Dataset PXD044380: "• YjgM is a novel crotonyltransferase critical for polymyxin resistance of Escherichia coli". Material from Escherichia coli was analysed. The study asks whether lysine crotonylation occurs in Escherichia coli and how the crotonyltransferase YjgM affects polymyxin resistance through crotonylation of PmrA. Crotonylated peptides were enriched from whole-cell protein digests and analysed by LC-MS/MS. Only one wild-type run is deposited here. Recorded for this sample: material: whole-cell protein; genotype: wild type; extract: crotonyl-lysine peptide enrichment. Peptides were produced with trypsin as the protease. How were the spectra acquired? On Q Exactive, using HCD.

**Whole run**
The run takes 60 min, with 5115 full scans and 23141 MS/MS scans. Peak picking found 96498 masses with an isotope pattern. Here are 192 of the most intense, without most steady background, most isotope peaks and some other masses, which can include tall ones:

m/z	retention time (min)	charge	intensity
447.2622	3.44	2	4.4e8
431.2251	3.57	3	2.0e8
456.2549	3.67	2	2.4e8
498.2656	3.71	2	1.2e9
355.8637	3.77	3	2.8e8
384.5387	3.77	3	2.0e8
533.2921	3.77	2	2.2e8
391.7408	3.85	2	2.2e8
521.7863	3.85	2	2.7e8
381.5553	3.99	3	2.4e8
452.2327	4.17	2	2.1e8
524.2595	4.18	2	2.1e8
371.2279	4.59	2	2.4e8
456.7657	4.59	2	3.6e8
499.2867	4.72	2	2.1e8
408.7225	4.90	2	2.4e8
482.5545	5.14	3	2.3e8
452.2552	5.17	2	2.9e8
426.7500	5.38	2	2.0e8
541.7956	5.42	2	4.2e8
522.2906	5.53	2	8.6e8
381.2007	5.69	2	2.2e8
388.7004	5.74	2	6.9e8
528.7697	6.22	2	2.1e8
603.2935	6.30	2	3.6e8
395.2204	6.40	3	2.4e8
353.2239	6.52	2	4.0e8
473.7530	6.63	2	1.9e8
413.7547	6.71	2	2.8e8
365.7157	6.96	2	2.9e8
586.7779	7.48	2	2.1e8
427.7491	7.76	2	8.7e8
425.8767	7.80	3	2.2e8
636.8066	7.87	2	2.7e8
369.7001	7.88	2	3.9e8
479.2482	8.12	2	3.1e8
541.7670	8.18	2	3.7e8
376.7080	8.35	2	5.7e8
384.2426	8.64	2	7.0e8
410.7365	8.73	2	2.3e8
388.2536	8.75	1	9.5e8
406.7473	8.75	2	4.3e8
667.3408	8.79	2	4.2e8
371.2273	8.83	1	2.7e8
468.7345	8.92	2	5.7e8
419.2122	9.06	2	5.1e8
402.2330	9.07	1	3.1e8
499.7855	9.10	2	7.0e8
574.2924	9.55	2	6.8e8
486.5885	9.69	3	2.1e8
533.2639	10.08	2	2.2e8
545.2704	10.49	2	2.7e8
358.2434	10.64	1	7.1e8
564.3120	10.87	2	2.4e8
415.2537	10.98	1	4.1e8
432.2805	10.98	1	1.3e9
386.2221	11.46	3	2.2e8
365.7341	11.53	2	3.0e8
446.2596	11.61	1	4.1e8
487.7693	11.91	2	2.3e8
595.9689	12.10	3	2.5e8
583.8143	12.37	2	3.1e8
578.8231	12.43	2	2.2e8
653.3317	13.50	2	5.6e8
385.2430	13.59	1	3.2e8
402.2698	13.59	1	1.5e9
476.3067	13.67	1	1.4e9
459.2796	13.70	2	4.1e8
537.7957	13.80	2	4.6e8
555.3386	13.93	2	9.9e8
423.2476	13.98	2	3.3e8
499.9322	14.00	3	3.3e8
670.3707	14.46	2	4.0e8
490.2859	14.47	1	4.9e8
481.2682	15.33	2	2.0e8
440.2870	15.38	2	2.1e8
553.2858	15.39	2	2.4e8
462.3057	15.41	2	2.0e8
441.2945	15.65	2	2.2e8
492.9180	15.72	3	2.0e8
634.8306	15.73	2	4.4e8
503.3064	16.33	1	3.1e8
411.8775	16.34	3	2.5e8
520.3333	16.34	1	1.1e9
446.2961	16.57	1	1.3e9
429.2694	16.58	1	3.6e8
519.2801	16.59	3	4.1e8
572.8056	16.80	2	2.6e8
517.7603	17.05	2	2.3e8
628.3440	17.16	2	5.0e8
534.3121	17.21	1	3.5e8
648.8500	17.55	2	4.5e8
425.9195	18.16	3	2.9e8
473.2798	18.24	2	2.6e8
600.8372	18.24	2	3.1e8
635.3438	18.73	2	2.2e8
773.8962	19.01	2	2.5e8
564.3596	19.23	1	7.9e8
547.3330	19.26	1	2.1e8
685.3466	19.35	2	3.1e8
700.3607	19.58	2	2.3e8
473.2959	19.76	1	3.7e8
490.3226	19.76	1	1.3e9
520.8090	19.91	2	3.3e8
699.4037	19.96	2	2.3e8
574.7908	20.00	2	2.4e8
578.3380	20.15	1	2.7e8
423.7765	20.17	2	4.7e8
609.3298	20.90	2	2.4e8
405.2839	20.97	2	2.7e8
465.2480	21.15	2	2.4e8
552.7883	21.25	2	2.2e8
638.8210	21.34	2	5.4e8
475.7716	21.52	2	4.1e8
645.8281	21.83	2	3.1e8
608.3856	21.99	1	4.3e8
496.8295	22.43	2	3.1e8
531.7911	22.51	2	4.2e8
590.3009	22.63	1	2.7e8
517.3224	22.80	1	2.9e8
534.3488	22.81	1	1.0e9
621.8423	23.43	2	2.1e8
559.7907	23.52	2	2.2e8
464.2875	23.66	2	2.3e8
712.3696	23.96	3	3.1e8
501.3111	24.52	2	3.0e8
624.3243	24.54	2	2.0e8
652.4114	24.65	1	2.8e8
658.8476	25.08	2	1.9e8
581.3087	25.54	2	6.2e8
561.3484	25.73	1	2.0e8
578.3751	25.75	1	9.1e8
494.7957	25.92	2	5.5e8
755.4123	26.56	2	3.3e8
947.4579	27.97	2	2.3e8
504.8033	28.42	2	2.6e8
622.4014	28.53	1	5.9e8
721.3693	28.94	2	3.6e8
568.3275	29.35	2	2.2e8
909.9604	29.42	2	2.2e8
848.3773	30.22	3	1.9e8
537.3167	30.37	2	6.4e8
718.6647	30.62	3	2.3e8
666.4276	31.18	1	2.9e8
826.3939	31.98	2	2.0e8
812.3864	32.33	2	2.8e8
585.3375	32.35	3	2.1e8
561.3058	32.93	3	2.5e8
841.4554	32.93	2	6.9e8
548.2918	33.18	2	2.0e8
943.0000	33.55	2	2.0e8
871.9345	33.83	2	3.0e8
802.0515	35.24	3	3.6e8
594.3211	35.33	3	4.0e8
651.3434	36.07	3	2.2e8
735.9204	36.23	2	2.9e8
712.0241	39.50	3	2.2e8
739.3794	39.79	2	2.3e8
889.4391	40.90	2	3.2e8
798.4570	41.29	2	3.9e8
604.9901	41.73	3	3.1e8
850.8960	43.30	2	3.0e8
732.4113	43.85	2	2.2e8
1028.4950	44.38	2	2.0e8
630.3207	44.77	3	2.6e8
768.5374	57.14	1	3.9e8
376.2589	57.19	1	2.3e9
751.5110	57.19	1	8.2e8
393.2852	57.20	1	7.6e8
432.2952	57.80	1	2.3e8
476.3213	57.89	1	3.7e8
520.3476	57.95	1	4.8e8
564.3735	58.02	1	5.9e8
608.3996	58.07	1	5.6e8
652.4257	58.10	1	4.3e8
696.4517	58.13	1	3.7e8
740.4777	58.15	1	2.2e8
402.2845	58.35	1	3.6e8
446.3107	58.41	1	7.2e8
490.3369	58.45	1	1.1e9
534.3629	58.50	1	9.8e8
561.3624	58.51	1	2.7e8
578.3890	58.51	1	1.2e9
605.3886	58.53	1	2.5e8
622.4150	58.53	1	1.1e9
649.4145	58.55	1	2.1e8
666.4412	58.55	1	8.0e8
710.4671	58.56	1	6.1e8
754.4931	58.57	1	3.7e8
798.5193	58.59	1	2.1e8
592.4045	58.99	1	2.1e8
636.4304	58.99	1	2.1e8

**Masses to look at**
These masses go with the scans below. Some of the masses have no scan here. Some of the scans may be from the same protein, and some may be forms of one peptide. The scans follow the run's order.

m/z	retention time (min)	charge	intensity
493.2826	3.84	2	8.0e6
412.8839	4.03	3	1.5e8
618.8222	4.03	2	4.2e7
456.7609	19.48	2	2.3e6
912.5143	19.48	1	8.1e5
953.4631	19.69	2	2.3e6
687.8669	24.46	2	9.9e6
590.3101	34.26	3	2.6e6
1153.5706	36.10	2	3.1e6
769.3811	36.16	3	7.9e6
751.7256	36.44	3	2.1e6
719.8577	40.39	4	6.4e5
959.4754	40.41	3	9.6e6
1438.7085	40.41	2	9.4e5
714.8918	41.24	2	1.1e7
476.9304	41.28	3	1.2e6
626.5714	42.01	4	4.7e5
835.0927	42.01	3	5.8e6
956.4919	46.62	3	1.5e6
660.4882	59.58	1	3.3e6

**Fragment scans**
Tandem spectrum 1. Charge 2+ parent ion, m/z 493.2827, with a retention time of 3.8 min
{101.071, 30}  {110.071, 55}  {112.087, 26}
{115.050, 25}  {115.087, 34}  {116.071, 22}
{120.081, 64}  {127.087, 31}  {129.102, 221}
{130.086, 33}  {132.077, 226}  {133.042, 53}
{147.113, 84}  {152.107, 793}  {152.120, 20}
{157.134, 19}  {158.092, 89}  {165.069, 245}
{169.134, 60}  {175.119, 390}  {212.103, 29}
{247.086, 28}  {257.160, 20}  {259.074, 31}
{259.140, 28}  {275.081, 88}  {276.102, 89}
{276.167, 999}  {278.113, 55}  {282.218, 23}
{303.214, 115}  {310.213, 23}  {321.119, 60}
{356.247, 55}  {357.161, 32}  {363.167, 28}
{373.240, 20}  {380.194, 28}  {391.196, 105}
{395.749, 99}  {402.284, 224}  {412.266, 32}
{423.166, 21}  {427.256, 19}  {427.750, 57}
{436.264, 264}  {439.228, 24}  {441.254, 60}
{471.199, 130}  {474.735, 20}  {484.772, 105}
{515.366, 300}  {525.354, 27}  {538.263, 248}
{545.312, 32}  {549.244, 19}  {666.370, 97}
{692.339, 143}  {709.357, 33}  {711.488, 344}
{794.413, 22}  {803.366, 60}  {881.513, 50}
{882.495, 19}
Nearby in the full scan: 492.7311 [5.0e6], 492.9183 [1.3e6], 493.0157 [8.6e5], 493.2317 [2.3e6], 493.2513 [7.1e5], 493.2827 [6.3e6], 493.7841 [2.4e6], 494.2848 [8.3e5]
Interpreted peaks: 175.119: y1 | 303.214: y2 | 402.284: y3 | 515.366: y4 | 711.488: y5 | 356.247: y5^2 | 436.264: y6^2 | 275.081: b2 | 471.199: b3 | 158.092: y1-17 | 427.750: y6-17^2 | 247.086: a2 | 484.772: precursor-17^2 | 112.087: R-17 immonium | 133.042: C(cam) immonium
Candidates:
1. NC(cam)K(cr)IVKR | confident, 99%
From: Large ribosomal subunit protein bL36 (rpmJ, P0A7Q7)

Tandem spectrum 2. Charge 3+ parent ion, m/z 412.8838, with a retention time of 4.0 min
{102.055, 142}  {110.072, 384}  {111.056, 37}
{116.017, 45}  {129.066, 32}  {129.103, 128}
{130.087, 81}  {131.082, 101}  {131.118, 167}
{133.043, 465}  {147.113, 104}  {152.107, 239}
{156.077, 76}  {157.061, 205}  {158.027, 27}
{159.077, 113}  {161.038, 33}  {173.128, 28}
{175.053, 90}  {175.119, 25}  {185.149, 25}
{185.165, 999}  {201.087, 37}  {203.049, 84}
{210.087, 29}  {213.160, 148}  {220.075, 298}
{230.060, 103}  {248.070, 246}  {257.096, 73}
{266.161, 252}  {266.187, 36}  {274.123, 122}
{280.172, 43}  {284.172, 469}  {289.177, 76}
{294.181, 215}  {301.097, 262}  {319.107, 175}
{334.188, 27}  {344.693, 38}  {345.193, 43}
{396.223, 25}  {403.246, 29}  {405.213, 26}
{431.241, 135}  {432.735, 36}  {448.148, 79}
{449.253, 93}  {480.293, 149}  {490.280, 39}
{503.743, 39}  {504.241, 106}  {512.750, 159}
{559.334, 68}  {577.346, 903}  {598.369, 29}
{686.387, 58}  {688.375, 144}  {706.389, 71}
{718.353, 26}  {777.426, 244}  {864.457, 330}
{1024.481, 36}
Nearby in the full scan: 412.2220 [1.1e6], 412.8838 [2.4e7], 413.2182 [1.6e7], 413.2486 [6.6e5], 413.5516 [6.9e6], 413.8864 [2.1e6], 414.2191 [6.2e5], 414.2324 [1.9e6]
Interpreted peaks: 147.113: y1 | 284.172: y2 | 480.293: y3 | 577.346: y4 | 289.177: y4^2 | 706.389: y5 | 777.426: y6 | 864.457: y7 | 432.735: y7^2 | 1024.481: y8 | 512.750: y8^2 | 213.160: b2 | 129.103: y1-18 | 130.087: y1-17 | 266.161: y2-18 | 559.334: y4-18 | 688.375: y5-18 | 344.693: y5-18^2 | 503.743: y8-18^2 | 185.165: a2 | 345.193: a3 | 131.082: int. SA-28 | 159.077: int. SA | 201.087: int. AE | 220.075: int. C(cam)S-28 | 230.060: int. C(cam)S-18 | 248.070: int. C(cam)S | 266.187: int. PK(cr)-28 | 274.123: int. IC(cam) | 294.181: int. PK(cr) | 301.097: int. C(cam)SA-18 | 319.107: int. C(cam)SA | 334.188: int. K(cr)H | 431.241: int. PK(cr)H | 448.148: int. C(cam)SAE | 102.055: E immonium | 110.072: H immonium | 133.043: C(cam) immonium
Candidates:
1. VIC(cam)SAEPK(cr)HK | confident, 99%
From: Large ribosomal subunit protein bL36 (rpmJ, P0A7Q7)

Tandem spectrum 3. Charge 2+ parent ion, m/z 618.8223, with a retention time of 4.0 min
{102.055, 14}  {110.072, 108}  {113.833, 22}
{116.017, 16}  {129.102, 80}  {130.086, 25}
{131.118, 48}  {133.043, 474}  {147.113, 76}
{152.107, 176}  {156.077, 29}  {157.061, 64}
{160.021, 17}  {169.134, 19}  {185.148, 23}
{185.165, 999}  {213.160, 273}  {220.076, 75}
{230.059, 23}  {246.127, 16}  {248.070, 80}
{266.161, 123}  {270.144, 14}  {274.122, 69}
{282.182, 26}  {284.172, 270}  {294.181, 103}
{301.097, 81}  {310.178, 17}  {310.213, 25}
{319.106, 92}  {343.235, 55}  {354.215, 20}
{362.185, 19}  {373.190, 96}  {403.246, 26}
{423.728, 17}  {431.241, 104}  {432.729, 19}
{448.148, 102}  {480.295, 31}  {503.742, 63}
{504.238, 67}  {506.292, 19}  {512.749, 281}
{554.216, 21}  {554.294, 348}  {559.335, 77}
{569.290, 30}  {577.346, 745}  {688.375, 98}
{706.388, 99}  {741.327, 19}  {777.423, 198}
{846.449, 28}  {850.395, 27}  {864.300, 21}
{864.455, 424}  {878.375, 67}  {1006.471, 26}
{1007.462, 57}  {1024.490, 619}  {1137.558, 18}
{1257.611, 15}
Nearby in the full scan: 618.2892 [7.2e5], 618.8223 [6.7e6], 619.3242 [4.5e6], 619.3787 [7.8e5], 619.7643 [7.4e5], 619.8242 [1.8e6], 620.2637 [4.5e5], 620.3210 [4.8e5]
Same neutral mass as scan 2, in a different charge state and at about the same time. The peaks in common include scan 2's y3, y4, y5, y6, y7, y7^2, y8 and y8^2.
Interpreted peaks: 147.113: y1 | 284.172: y2 | 480.295: y3 | 577.346: y4 | 706.388: y5 | 777.423: y6 | 864.455: y7 | 432.729: y7^2 | 1024.490: y8 | 512.749: y8^2 | 569.290: y9^2 | 213.160: b2 | 373.190: b3 | 129.102: y1-18 | 130.086: y1-17 | 266.161: y2-18 | 559.335: y4-18 | 688.375: y5-18 | 846.449: y7-18 | 423.728: y7-18^2 | 1006.471: y8-18 | 1007.462: y8-17 | 503.742: y8-18^2 | 504.238: y8-17^2 | 185.165: a2 | 220.076: int. C(cam)S-28 | 230.059: int. C(cam)S-18 | 246.127: int. IC(cam)-28 | 248.070: int. C(cam)S | 274.122: int. IC(cam) | 294.181: int. PK(cr) | 301.097: int. C(cam)SA-18 | 319.106: int. C(cam)SA | 431.241: int. PK(cr)H | 448.148: int. C(cam)SAE | 102.055: E immonium | 110.072: H immonium | 133.043: C(cam) immonium
Candidates:
1. VIC(cam)SAEPK(cr)HK | confident, 99%
From: Large ribosomal subunit protein bL36 (rpmJ, P0A7Q7)

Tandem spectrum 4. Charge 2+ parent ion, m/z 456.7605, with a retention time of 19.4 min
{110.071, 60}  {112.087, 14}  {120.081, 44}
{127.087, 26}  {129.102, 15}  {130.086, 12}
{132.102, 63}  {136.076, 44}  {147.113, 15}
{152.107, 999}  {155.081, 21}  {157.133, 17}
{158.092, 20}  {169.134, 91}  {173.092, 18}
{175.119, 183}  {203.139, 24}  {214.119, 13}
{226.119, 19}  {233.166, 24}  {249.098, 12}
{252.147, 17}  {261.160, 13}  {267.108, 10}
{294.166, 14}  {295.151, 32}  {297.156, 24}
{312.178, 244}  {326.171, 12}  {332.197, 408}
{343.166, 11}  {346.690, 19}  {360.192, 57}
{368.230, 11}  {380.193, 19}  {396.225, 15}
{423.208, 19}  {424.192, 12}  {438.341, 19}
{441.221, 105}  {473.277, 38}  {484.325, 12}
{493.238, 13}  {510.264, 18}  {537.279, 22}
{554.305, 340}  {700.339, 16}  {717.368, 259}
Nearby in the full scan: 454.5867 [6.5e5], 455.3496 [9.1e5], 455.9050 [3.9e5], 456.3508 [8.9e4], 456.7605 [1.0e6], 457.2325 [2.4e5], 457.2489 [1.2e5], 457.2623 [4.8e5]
Interpreted peaks: 132.102: y1 | 203.139: y2 | 155.081: b2 | 226.119: b3 | 297.156: b4 | 396.225: b5 | 510.264: b6 | 493.238: b6-17 | 127.087: a2 | 368.230: a5
Candidates:
1. GPAAVNVTAI | probable, 90%
From: Cold shock-like protein CspC (cspC, P0A9Y8)

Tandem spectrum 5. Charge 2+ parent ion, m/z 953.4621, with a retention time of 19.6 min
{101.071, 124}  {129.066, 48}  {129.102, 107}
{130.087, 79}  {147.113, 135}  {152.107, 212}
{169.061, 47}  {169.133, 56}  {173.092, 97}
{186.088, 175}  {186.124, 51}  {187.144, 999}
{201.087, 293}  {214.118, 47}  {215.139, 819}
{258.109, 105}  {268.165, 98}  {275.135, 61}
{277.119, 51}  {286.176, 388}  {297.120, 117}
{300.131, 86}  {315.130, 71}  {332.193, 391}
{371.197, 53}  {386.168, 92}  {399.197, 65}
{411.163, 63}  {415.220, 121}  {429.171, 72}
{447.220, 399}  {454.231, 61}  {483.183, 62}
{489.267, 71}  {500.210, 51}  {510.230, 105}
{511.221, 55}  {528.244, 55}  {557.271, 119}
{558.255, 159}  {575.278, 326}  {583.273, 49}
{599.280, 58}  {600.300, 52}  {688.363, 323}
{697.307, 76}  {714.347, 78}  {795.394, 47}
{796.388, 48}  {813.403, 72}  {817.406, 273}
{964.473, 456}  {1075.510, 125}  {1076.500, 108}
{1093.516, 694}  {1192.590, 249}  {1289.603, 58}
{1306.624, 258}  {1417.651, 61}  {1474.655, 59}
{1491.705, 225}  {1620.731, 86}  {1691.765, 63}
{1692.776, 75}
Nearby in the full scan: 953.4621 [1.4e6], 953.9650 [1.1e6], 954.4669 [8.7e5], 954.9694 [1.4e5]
Interpreted peaks: 147.113: y1 | 332.193: y3 | 447.220: y4 | 575.278: y5 | 688.363: y6 | 817.406: y7 | 964.473: y8 | 1093.516: y9 | 1192.590: y10 | 1306.624: y11 | 1491.705: y13 | 215.139: b2 | 286.176: b3 | 415.220: b4 | 600.300: b6 | 714.347: b7 | 813.403: b8 | 129.102: y1-18 | 130.087: y1-17 | 557.271: y5-18 | 558.255: y5-17 | 1075.510: y9-18 | 1289.603: y11-17 | 1417.651: y12-17 | 268.165: b3-18 | 454.231: b5-18 | 583.273: b6-17 | 795.394: b8-18 | 796.388: b8-17 | 187.144: a2 | 173.092: int. AE-28 | 186.088: int. GQ | 186.124: int. NV-28 | 201.087: int. AE | 214.118: int. NV | 258.109: int. AEG | 277.119: int. EF | 297.120: int. EGQ-18 | 300.131: int. GQN | 315.130: int. EGQ | 386.168: int. AEGQ | 399.197: int. GQNV | 429.171: int. EGQN | 101.071: Q immonium
Candidates:
1. TLAEGQNVEFEIQDGQK | confident, 99%
From: Cold shock-like protein CspC (cspC, P0A9Y8)

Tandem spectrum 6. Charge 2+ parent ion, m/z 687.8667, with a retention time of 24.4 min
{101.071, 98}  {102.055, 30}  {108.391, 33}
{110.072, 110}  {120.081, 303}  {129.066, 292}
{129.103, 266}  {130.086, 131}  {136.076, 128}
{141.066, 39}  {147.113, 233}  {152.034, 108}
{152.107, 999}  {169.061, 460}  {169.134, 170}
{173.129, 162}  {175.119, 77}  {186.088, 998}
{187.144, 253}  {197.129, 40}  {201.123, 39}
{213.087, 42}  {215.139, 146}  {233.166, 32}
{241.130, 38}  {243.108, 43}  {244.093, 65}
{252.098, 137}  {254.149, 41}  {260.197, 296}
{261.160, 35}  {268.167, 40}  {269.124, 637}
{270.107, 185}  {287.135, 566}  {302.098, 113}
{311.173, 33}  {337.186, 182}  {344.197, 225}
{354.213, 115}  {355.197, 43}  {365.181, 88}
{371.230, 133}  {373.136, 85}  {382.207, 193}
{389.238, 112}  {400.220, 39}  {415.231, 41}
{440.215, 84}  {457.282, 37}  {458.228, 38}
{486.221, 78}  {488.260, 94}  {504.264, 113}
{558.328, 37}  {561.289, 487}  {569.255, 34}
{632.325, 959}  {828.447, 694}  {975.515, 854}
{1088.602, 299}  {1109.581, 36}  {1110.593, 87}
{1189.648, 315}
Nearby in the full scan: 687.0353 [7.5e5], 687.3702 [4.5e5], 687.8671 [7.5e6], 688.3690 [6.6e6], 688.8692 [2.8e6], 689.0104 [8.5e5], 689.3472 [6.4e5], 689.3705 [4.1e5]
Interpreted peaks: 147.113: y1 | 260.197: y2 | 389.238: y3 | 504.264: y4 | 561.289: y5 | 632.325: y6 | 828.447: y7 | 975.515: y8 | 488.260: y8^2 | 1088.602: y9 | 1189.648: y10 | 186.088: b2 | 287.135: b3 | 400.220: b4 | 129.103: y1-18 | 130.086: y1-17 | 371.230: y3-18 | 169.061: b2-17 | 269.124: b3-18 | 270.107: b3-17 | 382.207: b4-18 | 129.066: int. AG | 187.144: int. TL-28 | 197.129: int. TL-18 | 215.139: int. TL | 233.166: int. LF-28 | 244.093: int. AGD | 261.160: int. LF | 268.167: int. K(cr)A | 302.098: int. GDE | 344.197: int. FK(cr) | 373.136: int. AGDE | 415.231: int. FK(cr)A | 440.215: int. K(cr)AGD | 457.282: int. LFK(cr) | 558.328: int. TLFK(cr) | 101.071: Q immonium | 102.055: E immonium | 120.081: F immonium
Candidates:
1. GQTLFK(cr)AGDELK | confident, 99%
From: Fumarate and nitrate reduction regulatory protein (fnr, P0A9E7)

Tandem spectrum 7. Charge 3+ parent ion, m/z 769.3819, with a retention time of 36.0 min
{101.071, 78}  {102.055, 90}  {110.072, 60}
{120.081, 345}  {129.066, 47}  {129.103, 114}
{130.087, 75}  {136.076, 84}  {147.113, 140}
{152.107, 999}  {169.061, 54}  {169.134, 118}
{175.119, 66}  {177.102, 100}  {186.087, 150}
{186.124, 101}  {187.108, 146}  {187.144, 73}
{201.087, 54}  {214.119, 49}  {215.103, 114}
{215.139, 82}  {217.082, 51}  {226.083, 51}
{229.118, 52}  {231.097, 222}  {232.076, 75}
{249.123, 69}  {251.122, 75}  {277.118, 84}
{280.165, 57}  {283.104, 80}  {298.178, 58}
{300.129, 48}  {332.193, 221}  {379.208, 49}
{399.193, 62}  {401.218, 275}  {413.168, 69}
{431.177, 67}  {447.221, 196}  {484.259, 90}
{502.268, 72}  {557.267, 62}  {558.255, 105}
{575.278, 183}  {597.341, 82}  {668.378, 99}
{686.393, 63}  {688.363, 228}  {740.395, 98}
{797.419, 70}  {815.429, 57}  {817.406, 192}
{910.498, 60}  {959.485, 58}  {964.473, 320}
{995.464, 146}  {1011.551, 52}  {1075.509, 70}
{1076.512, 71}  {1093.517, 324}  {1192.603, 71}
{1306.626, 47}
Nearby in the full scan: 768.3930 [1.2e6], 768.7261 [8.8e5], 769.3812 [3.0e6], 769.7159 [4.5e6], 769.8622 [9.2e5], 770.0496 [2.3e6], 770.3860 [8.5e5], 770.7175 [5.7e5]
Relative to scan 5, this peptide measures about 400.21 Da heavier. The peaks in common include that scan's y3, y4, y5, y6, y7, y8, y9 and y11. Moved by the same mass: that scan's b3 to 686.393 (b6 here), b4 to 815.429 (b7 here).
Interpreted peaks: 147.113: y1 | 332.193: y3 | 447.221: y4 | 575.278: y5 | 688.363: y6 | 817.406: y7 | 964.473: y8 | 1093.517: y9 | 1306.626: y11 | 401.218: b3 | 502.268: b4 | 686.393: b6 | 815.429: b7 | 129.103: y1-18 | 130.087: y1-17 | 557.267: y5-18 | 558.255: y5-17 | 1075.509: y9-18 | 484.259: b4-18 | 597.341: b5-18 | 668.378: b6-18 | 797.419: b7-18 | 177.102: a2 | 186.087: int. GQ | 186.124: int. NV-28 | 187.144: int. TL-28 | 201.087: int. AE | 214.119: int. NV | 215.139: int. TL | 229.118: int. VE | 249.123: int. EF-28 | 277.118: int. EF | 280.165: int. K(cr)T-18 | 298.178: int. K(cr)T | 300.129: int. GQN | 101.071: Q immonium | 102.055: E immonium | 120.081: F immonium | 1076.512: y9-18 M+1
Candidates:
1. GFK(cr)TLAEGQNVEFEIQDGQK | probable, 90%
From: Cold shock-like protein CspC (cspC, P0A9Y8)

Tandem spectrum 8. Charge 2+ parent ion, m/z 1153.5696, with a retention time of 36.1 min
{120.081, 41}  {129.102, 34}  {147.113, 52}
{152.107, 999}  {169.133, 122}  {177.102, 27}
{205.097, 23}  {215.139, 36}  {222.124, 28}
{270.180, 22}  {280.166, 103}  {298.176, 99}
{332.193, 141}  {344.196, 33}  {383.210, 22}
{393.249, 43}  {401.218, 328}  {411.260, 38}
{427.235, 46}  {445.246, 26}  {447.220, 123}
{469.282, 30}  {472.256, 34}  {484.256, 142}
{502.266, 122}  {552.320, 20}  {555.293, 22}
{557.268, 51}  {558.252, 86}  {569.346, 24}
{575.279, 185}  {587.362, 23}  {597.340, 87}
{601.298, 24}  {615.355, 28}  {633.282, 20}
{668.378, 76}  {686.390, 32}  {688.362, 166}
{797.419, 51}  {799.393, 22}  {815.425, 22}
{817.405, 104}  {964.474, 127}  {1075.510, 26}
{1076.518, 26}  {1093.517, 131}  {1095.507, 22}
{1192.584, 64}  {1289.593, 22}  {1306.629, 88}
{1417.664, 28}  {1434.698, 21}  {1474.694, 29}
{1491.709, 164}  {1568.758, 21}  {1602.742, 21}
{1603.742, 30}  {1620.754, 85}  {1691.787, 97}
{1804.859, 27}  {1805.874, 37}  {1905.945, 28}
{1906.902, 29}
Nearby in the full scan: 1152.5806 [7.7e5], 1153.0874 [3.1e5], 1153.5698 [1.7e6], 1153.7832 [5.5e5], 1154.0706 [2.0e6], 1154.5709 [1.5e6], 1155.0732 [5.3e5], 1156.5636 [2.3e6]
The same neutral mass as scan 7, in a different charge state and at about the same time. Shared peaks include that scan's y3, y4, y5, y6, y7, y8, y9 and y11.
Interpreted peaks: 147.113: y1 | 332.193: y3 | 447.220: y4 | 575.279: y5 | 688.362: y6 | 817.405: y7 | 964.474: y8 | 1093.517: y9 | 1192.584: y10 | 1306.629: y11 | 1434.698: y12 | 1491.709: y13 | 1620.754: y14 | 1691.787: y15 | 1804.859: y16 | 205.097: b2 | 401.218: b3 | 502.266: b4 | 615.355: b5 | 686.390: b6 | 815.425: b7 | 129.102: y1-18 | 557.268: y5-18 | 558.252: y5-17 | 799.393: y7-18 | 1075.510: y9-18 | 1289.593: y11-17 | 1417.664: y12-17 | 1474.694: y13-17 | 1602.742: y14-18 | 383.210: b3-18 | 484.256: b4-18 | 597.340: b5-18 | 668.378: b6-18 | 797.419: b7-18 | 177.102: a2 | 215.139: int. TL | 270.180: int. K(cr)T-28 | 280.166: int. K(cr)T-18 | 298.176: int. K(cr)T | 344.196: int. FK(cr) | 393.249: int. K(cr)TL-18 | 411.260: int. K(cr)TL | 427.235: int. FK(cr)T-18 | 445.246: int. FK(cr)T | 120.081: F immonium | 1076.518: y9-18 M+1 | 1603.742: y14-18 M+1 | 1805.874: y16 M+1
Candidates:
1. GFK(cr)TLAEGQNVEFEIQDGQK | probable, 90%
From: Cold shock-like protein CspC (cspC, P0A9Y8)

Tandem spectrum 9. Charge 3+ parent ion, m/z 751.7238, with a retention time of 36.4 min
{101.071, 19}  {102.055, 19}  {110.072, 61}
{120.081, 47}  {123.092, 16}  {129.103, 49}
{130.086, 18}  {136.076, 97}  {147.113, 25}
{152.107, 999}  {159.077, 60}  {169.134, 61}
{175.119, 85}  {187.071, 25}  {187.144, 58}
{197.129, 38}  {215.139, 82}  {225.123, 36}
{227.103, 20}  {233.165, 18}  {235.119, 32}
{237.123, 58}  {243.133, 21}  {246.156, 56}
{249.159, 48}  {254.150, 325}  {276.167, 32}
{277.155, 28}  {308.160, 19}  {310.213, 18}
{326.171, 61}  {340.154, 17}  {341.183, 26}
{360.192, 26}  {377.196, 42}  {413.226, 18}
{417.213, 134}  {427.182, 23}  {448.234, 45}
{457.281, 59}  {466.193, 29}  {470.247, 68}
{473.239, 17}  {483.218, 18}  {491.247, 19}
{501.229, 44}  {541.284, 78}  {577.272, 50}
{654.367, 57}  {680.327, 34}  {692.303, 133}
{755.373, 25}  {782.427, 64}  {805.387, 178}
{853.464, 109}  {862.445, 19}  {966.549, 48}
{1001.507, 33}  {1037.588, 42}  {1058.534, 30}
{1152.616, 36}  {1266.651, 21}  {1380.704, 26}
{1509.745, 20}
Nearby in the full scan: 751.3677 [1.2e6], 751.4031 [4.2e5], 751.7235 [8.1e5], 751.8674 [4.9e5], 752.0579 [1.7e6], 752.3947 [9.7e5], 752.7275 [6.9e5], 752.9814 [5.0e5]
Interpreted peaks: 175.119: y1 | 276.167: y2 | 413.226: y3 | 470.247: y4 | 541.284: y5 | 654.367: y6 | 782.427: y7 | 853.464: y8 | 966.549: y9 | 1037.588: y10 | 1152.616: y11 | 1266.651: y12 | 1380.704: y13 | 1509.745: y14 | 755.373: y14^2 | 862.445: y16^2 | 254.150: b2 | 417.213: b3 | 237.123: b2-17 | 101.071: Q immonium | 102.055: E immonium | 110.072: H immonium | 136.076: Y immonium
Candidates:
1. GK(cr)YITIENNDALAQLAGHTR | confident, 99%
From: Fumarate and nitrate reduction regulatory protein (fnr, P0A9E7)

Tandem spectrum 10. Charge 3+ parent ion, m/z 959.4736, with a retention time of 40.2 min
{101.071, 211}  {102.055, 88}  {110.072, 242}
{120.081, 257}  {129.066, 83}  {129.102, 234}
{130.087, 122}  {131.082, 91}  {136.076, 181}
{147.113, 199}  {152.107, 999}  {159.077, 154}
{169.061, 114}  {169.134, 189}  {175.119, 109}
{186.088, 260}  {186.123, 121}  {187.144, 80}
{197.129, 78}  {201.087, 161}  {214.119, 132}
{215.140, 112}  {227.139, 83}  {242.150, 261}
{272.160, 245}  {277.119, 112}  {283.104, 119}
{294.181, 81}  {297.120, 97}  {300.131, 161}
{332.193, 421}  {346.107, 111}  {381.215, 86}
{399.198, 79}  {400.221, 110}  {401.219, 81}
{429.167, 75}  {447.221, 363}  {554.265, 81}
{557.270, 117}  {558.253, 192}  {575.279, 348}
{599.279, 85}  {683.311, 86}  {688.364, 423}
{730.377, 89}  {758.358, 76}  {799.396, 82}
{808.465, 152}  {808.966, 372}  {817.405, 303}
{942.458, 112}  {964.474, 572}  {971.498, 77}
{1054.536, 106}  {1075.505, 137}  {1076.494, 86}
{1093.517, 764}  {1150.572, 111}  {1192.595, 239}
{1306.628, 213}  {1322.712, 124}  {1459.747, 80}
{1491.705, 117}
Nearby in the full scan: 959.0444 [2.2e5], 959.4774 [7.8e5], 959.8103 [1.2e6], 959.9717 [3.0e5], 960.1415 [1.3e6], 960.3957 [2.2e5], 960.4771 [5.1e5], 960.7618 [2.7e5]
Compared with scan 8, this peptide measures about 570.27 Da heavier. Shared peaks include that scan's y5, y6, y7, y8, y9, y10, y11 and y13. Shifted by that mass: that scan's b3 to 971.498 (b9 here).
Interpreted peaks: 147.113: y1 | 332.193: y3 | 447.221: y4 | 575.279: y5 | 688.364: y6 | 817.405: y7 | 964.474: y8 | 1093.517: y9 | 1192.595: y10 | 1306.628: y11 | 1491.705: y13 | 159.077: b2 | 272.160: b3 | 400.221: b4 | 971.498: b9 | 129.102: y1-18 | 130.087: y1-17 | 557.270: y5-18 | 558.253: y5-17 | 799.396: y7-18 | 1075.505: y9-18 | 1076.494: y9-17 | 1054.536: b10-18 | 131.082: a2 | 186.088: int. QG | 186.123: int. NV-28 | 187.144: int. TL-28 | 197.129: int. TL-18 | 201.087: int. AE | 214.119: int. NV | 215.140: int. TL | 242.150: int. IQ | 277.119: int. EF | 300.131: int. QGN | 399.198: int. GQNV | 401.219: int. GFK(cr) | 101.071: Q immonium | 102.055: E immonium | 120.081: F immonium
Candidates:
1. SAIQGNGFK(cr)TLAEGQNVEFEIQDGQK | probable, 90%
From: Cold shock-like protein CspC (cspC, P0A9Y8)

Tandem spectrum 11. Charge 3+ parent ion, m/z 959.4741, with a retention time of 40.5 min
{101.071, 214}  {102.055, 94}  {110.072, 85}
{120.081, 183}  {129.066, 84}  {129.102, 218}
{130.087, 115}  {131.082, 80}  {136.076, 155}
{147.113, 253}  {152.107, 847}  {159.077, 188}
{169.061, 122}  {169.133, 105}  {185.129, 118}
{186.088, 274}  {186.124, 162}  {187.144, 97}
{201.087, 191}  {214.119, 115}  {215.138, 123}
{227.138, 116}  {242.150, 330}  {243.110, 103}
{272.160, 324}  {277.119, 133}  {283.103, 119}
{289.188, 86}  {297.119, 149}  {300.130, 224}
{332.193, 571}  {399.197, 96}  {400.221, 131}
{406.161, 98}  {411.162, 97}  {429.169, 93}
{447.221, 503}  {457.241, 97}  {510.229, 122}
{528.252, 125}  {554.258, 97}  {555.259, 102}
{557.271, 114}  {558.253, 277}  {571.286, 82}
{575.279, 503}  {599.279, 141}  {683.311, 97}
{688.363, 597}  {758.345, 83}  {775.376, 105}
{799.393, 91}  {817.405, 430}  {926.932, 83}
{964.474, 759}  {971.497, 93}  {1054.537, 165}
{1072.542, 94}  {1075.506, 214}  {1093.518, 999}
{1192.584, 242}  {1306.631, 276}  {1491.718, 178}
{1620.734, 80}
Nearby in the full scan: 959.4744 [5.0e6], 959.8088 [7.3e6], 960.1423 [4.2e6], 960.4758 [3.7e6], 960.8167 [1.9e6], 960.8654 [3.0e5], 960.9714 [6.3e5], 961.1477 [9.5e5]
The same precursor as scan 10 and at about the same time. The peaks in common include scan 10's y5, y6, y7, y8, y9, y10, y11 and y13.
Interpreted peaks: 147.113: y1 | 332.193: y3 | 447.221: y4 | 575.279: y5 | 688.363: y6 | 817.405: y7 | 964.474: y8 | 1093.518: y9 | 1192.584: y10 | 1306.631: y11 | 1491.718: y13 | 159.077: b2 | 272.160: b3 | 400.221: b4 | 457.241: b5 | 571.286: b6 | 775.376: b8 | 971.497: b9 | 1072.542: b10 | 129.102: y1-18 | 130.087: y1-17 | 557.271: y5-18 | 558.253: y5-17 | 799.393: y7-18 | 1075.506: y9-18 | 554.258: b6-17 | 758.345: b8-17 | 1054.537: b10-18 | 131.082: a2 | 185.129: int. AI | 186.088: int. QG | 186.124: int. NV-28 | 187.144: int. TL-28 | 201.087: int. AE | 214.119: int. NV | 215.138: int. TL | 242.150: int. IQ | 243.110: int. QN | 277.119: int. EF | 300.130: int. QGN | 399.197: int. GQNV | 406.161: int. EFE | 101.071: Q immonium | 102.055: E immonium | 120.081: F immonium
Candidates:
1. SAIQGNGFK(cr)TLAEGQNVEFEIQDGQK | probable, 90%
From: Cold shock-like protein CspC (cspC, P0A9Y8)

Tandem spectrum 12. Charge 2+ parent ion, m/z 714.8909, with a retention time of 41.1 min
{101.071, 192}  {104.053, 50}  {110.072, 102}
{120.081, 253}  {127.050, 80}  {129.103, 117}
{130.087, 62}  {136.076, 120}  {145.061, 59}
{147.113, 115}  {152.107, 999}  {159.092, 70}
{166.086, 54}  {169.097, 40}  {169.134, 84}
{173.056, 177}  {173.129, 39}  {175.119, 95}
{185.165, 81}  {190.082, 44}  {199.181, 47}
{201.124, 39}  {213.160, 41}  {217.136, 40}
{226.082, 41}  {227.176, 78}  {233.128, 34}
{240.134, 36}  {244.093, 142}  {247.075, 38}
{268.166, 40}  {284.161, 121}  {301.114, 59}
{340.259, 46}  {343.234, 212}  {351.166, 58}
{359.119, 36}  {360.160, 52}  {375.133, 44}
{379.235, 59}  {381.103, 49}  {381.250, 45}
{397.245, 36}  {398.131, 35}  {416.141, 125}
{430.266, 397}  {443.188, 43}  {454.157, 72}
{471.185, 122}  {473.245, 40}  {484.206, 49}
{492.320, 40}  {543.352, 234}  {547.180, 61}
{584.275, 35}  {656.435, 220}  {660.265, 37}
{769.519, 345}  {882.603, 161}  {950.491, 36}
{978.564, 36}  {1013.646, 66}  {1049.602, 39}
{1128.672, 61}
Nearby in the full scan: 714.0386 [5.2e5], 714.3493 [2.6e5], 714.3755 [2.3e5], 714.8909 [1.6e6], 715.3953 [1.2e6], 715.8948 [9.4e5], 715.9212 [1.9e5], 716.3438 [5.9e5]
Interpreted peaks: 147.113: y1 | 343.234: y2 | 430.266: y3 | 543.352: y4 | 656.435: y5 | 769.519: y6 | 882.603: y7 | 1013.646: y8 | 1128.672: y9 | 173.056: b2 | 301.114: b3 | 416.141: b4 | 547.180: b5 | 660.265: b6 | 129.103: y1-18 | 130.087: y1-17 | 398.131: b4-18 | 145.061: a2 | 340.259: int. ILL | 359.119: int. DQD | 360.160: int. DMI | 375.133: int. QDM | 379.235: int. LSK(cr)-18 | 397.245: int. LSK(cr) | 473.245: int. DMIL | 101.071: Q immonium | 104.053: M immonium
Candidates:
1. GDQDMILLLSK(cr)K | confident, 99%
From: Fumarate and nitrate reduction regulatory protein (fnr, P0A9E7)

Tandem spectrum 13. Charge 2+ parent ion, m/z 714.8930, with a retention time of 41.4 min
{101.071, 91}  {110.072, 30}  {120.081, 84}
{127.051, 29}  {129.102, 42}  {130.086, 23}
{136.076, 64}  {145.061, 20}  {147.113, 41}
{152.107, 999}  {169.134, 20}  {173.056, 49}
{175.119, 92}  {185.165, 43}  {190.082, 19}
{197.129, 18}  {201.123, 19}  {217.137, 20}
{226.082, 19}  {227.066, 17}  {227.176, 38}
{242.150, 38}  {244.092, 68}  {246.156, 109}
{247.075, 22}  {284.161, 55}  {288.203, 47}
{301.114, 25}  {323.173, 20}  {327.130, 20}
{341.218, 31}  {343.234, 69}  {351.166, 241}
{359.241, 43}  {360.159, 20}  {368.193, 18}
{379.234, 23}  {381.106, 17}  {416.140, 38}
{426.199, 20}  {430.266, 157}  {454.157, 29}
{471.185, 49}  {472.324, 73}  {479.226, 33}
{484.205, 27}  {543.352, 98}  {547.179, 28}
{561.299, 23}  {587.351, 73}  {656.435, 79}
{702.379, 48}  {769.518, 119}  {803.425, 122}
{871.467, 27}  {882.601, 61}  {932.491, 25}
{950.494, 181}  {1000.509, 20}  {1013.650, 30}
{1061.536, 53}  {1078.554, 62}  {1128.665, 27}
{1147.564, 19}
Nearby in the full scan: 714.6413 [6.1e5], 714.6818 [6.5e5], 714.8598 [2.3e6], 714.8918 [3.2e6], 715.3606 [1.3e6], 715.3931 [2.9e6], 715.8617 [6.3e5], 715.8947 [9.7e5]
The same precursor as scan 12 and at about the same time. The peaks in common include scan 12's y2, y3, y4, y5, y6, y7, y8 and y9.
Interpreted peaks: 147.113: y1 | 343.234: y2 | 430.266: y3 | 543.352: y4 | 656.435: y5 | 769.518: y6 | 882.601: y7 | 1013.650: y8 | 1128.665: y9 | 173.056: b2 | 301.114: b3 | 416.140: b4 | 547.179: b5 | 129.102: y1-18 | 130.086: y1-17 | 145.061: a2 | 360.159: int. DMI | 101.071: Q immonium
Candidates:
1. GDQDMILLLSK(cr)K | confident, 99%
From: Fumarate and nitrate reduction regulatory protein (fnr, P0A9E7)

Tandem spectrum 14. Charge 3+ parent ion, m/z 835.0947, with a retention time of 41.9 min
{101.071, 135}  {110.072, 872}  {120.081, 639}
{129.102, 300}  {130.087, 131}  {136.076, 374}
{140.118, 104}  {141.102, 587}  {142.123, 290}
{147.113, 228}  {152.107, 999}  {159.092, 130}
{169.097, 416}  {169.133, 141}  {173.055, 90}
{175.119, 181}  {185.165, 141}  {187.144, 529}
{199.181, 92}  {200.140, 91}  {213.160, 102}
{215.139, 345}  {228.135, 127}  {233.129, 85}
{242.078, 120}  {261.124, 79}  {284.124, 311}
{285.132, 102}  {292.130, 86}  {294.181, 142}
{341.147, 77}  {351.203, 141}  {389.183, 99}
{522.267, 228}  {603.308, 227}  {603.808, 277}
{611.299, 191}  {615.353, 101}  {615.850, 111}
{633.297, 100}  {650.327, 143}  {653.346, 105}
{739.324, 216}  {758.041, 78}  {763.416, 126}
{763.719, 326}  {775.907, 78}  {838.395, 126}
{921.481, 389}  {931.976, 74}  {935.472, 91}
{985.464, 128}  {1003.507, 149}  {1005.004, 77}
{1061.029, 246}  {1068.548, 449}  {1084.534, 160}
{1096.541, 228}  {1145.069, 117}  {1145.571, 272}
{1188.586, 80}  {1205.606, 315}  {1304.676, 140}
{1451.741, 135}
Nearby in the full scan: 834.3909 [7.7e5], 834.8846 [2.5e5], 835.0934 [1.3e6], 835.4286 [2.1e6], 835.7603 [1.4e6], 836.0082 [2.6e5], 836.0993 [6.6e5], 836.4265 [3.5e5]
Interpreted peaks: 147.113: y1 | 294.181: y2 | 351.203: y3 | 233.129: y4^2 | 522.267: y5 | 650.327: y6 | 763.416: y7 | 921.481: y9 | 1068.548: y10 | 1205.606: y11 | 603.308: y11^2 | 1304.676: y12 | 1451.741: y13 | 775.907: y14^2 | 1003.507: y18^2 | 1061.029: y19^2 | 1096.541: y20^2 | 1145.069: y21^2 | 763.719: y21^3 | 215.139: b2 | 129.102: y1-18 | 130.087: y1-17 | 633.297: y6-17 | 1188.586: y11-17 | 187.144: a2 | 141.102: int. PA-28 | 169.097: int. PA | 173.055: int. DG | 284.124: int. PAD | 285.132: int. HF | 341.147: int. PADG | 101.071: Q immonium | 110.072: H immonium | 120.081: F immonium | 603.808: y11^2 M+1 | 1145.571: y21^2 M+1
Candidates:
1. ITPADGSK(cr)DVFVHFSAIQGNGFK | probable, 90%
From: Cold shock-like protein CspC (cspC, P0A9Y8)

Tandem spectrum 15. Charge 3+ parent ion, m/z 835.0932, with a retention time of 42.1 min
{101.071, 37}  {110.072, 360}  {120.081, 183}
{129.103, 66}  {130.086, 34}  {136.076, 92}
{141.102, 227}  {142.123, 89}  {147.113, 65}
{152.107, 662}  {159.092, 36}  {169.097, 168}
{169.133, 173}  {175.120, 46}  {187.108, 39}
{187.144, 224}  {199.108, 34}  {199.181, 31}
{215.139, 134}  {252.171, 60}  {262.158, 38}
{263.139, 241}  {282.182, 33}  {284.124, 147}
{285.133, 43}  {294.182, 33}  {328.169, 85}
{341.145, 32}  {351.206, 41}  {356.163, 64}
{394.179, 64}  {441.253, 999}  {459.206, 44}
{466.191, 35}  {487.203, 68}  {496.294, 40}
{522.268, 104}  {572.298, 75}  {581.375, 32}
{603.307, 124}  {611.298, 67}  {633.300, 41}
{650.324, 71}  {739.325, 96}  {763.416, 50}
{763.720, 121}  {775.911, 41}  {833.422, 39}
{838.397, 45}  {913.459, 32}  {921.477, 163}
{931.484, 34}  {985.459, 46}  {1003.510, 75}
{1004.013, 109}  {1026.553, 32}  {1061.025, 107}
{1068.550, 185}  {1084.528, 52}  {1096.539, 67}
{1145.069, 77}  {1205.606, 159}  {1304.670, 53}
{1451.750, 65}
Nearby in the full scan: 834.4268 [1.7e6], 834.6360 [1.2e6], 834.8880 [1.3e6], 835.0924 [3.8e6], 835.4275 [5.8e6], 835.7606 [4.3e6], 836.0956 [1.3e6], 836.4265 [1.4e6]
The same precursor as scan 14 and at about the same time. The peaks in common include that scan's y12, y13, y14^2, y18^2, y19^2, y20^2, y21^2 and y21^3.
Interpreted peaks: 147.113: y1 | 294.182: y2 | 351.206: y3 | 522.268: y5 | 650.324: y6 | 763.416: y7 | 921.477: y9 | 1068.550: y10 | 1205.606: y11 | 603.307: y11^2 | 1304.670: y12 | 1451.750: y13 | 775.911: y14^2 | 833.422: y15^2 | 931.484: y16^2 | 1003.510: y18^2 | 1061.025: y19^2 | 1096.539: y20^2 | 1145.069: y21^2 | 763.720: y21^3 | 215.139: b2 | 129.103: y1-18 | 130.086: y1-17 | 633.300: y6-17 | 187.144: a2 | 284.124: int. PAD | 341.145: int. PADG | 101.071: Q immonium | 110.072: H immonium | 120.081: F immonium | 1004.013: y18^2 M+1
Candidates:
1. ITPADGSK(cr)DVFVHFSAIQGNGFK | probable, 90%
From: Cold shock-like protein CspC (cspC, P0A9Y8)

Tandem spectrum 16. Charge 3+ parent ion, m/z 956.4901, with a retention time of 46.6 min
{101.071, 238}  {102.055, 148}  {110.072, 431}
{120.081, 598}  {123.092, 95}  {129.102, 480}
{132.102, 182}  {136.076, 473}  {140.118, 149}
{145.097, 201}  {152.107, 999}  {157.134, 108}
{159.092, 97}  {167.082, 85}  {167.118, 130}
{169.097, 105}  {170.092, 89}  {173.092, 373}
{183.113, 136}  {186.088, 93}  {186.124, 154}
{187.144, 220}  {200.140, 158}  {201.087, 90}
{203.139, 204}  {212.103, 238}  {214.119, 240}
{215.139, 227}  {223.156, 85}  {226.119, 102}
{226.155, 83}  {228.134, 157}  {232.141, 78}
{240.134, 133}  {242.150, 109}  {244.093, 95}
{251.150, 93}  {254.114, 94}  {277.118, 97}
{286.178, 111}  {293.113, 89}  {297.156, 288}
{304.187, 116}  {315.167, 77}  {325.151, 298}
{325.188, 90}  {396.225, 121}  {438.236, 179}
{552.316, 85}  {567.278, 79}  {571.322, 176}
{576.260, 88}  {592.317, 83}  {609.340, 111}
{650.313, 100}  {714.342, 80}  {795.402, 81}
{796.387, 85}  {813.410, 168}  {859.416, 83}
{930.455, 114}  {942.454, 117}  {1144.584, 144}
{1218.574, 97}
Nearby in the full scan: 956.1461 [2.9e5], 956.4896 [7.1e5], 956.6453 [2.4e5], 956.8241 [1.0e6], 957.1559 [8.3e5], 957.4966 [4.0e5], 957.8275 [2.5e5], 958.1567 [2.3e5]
Relative to scan 5, the neutral mass is about 961.54 Da heavier. Shared peaks include that scan's b2, b3, b7 and b8.
Interpreted peaks: 132.102: y1 | 203.139: y2 | 304.187: y3 | 215.139: b2 | 286.178: b3 | 714.342: b7 | 813.410: b8 | 942.454: b9 | 1218.574: b11 | 795.402: b8-18 | 796.387: b8-17 | 187.144: a2 | 226.119: int. GPA | 240.134: int. PAA | 242.150: int. AAV | 297.156: int. GPAA | 315.167: int. NVT | 552.316: int. PAAVNV | 101.071: Q immonium | 102.055: E immonium | 120.081: F immonium
Candidates:
1. TLAEGQNVEFEIQDGQK(cr)GPAAVNVTAI | probable, 90%
From: Cold shock-like protein CspC (cspC, P0A9Y8)

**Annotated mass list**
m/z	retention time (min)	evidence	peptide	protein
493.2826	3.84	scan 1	NC(cam)K(cr)IVKR	rpmJ
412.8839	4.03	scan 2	VIC(cam)SAEPK(cr)HK	rpmJ
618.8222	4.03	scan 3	VIC(cam)SAEPK(cr)HK	rpmJ
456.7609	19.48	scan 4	GPAAVNVTAI	cspC
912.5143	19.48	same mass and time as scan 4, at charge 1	GPAAVNVTAI	cspC
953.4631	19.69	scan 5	TLAEGQNVEFEIQDGQK	cspC
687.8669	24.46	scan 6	GQTLFK(cr)AGDELK	fnr
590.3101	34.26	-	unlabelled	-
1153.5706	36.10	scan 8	GFK(cr)TLAEGQNVEFEIQDGQK	cspC
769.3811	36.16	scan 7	GFK(cr)TLAEGQNVEFEIQDGQK	cspC
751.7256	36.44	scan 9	GK(cr)YITIENNDALAQLAGHTR	fnr
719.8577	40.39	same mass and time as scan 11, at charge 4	SAIQGNGFK(cr)TLAEGQNVEFEIQDGQK	cspC
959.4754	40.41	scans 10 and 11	SAIQGNGFK(cr)TLAEGQNVEFEIQDGQK	cspC
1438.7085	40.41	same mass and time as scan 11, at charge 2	SAIQGNGFK(cr)TLAEGQNVEFEIQDGQK	cspC
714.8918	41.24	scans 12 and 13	GDQDMILLLSK(cr)K	fnr
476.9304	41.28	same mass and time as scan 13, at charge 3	GDQDMILLLSK(cr)K	fnr
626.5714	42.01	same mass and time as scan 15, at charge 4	ITPADGSK(cr)DVFVHFSAIQGNGFK	cspC
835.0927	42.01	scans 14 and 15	ITPADGSK(cr)DVFVHFSAIQGNGFK	cspC
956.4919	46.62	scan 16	TLAEGQNVEFEIQDGQK(cr)GPAAVNVTAI	cspC
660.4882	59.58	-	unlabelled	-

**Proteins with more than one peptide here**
- Scans 1, 2 and 3: 2 peptides of Large ribosomal subunit protein bL36 (rpmJ, P0A7Q7). These scans cover residues 13-19 and 25-34 of its 38 residues.
- Scans 4, 5, 7, 8, 10, 11, 14, 15 and 16: 6 peptides of Cold shock-like protein CspC (cspC, P0A9Y8). These scans cover residues 20-69 of its 69 residues.
- Scans 6, 9, 12 and 13: 3 peptides of Fumarate and nitrate reduction regulatory protein (fnr, P0A9E7). These scans cover residues 55-66, 153-164 and 228-247 of its 250 residues.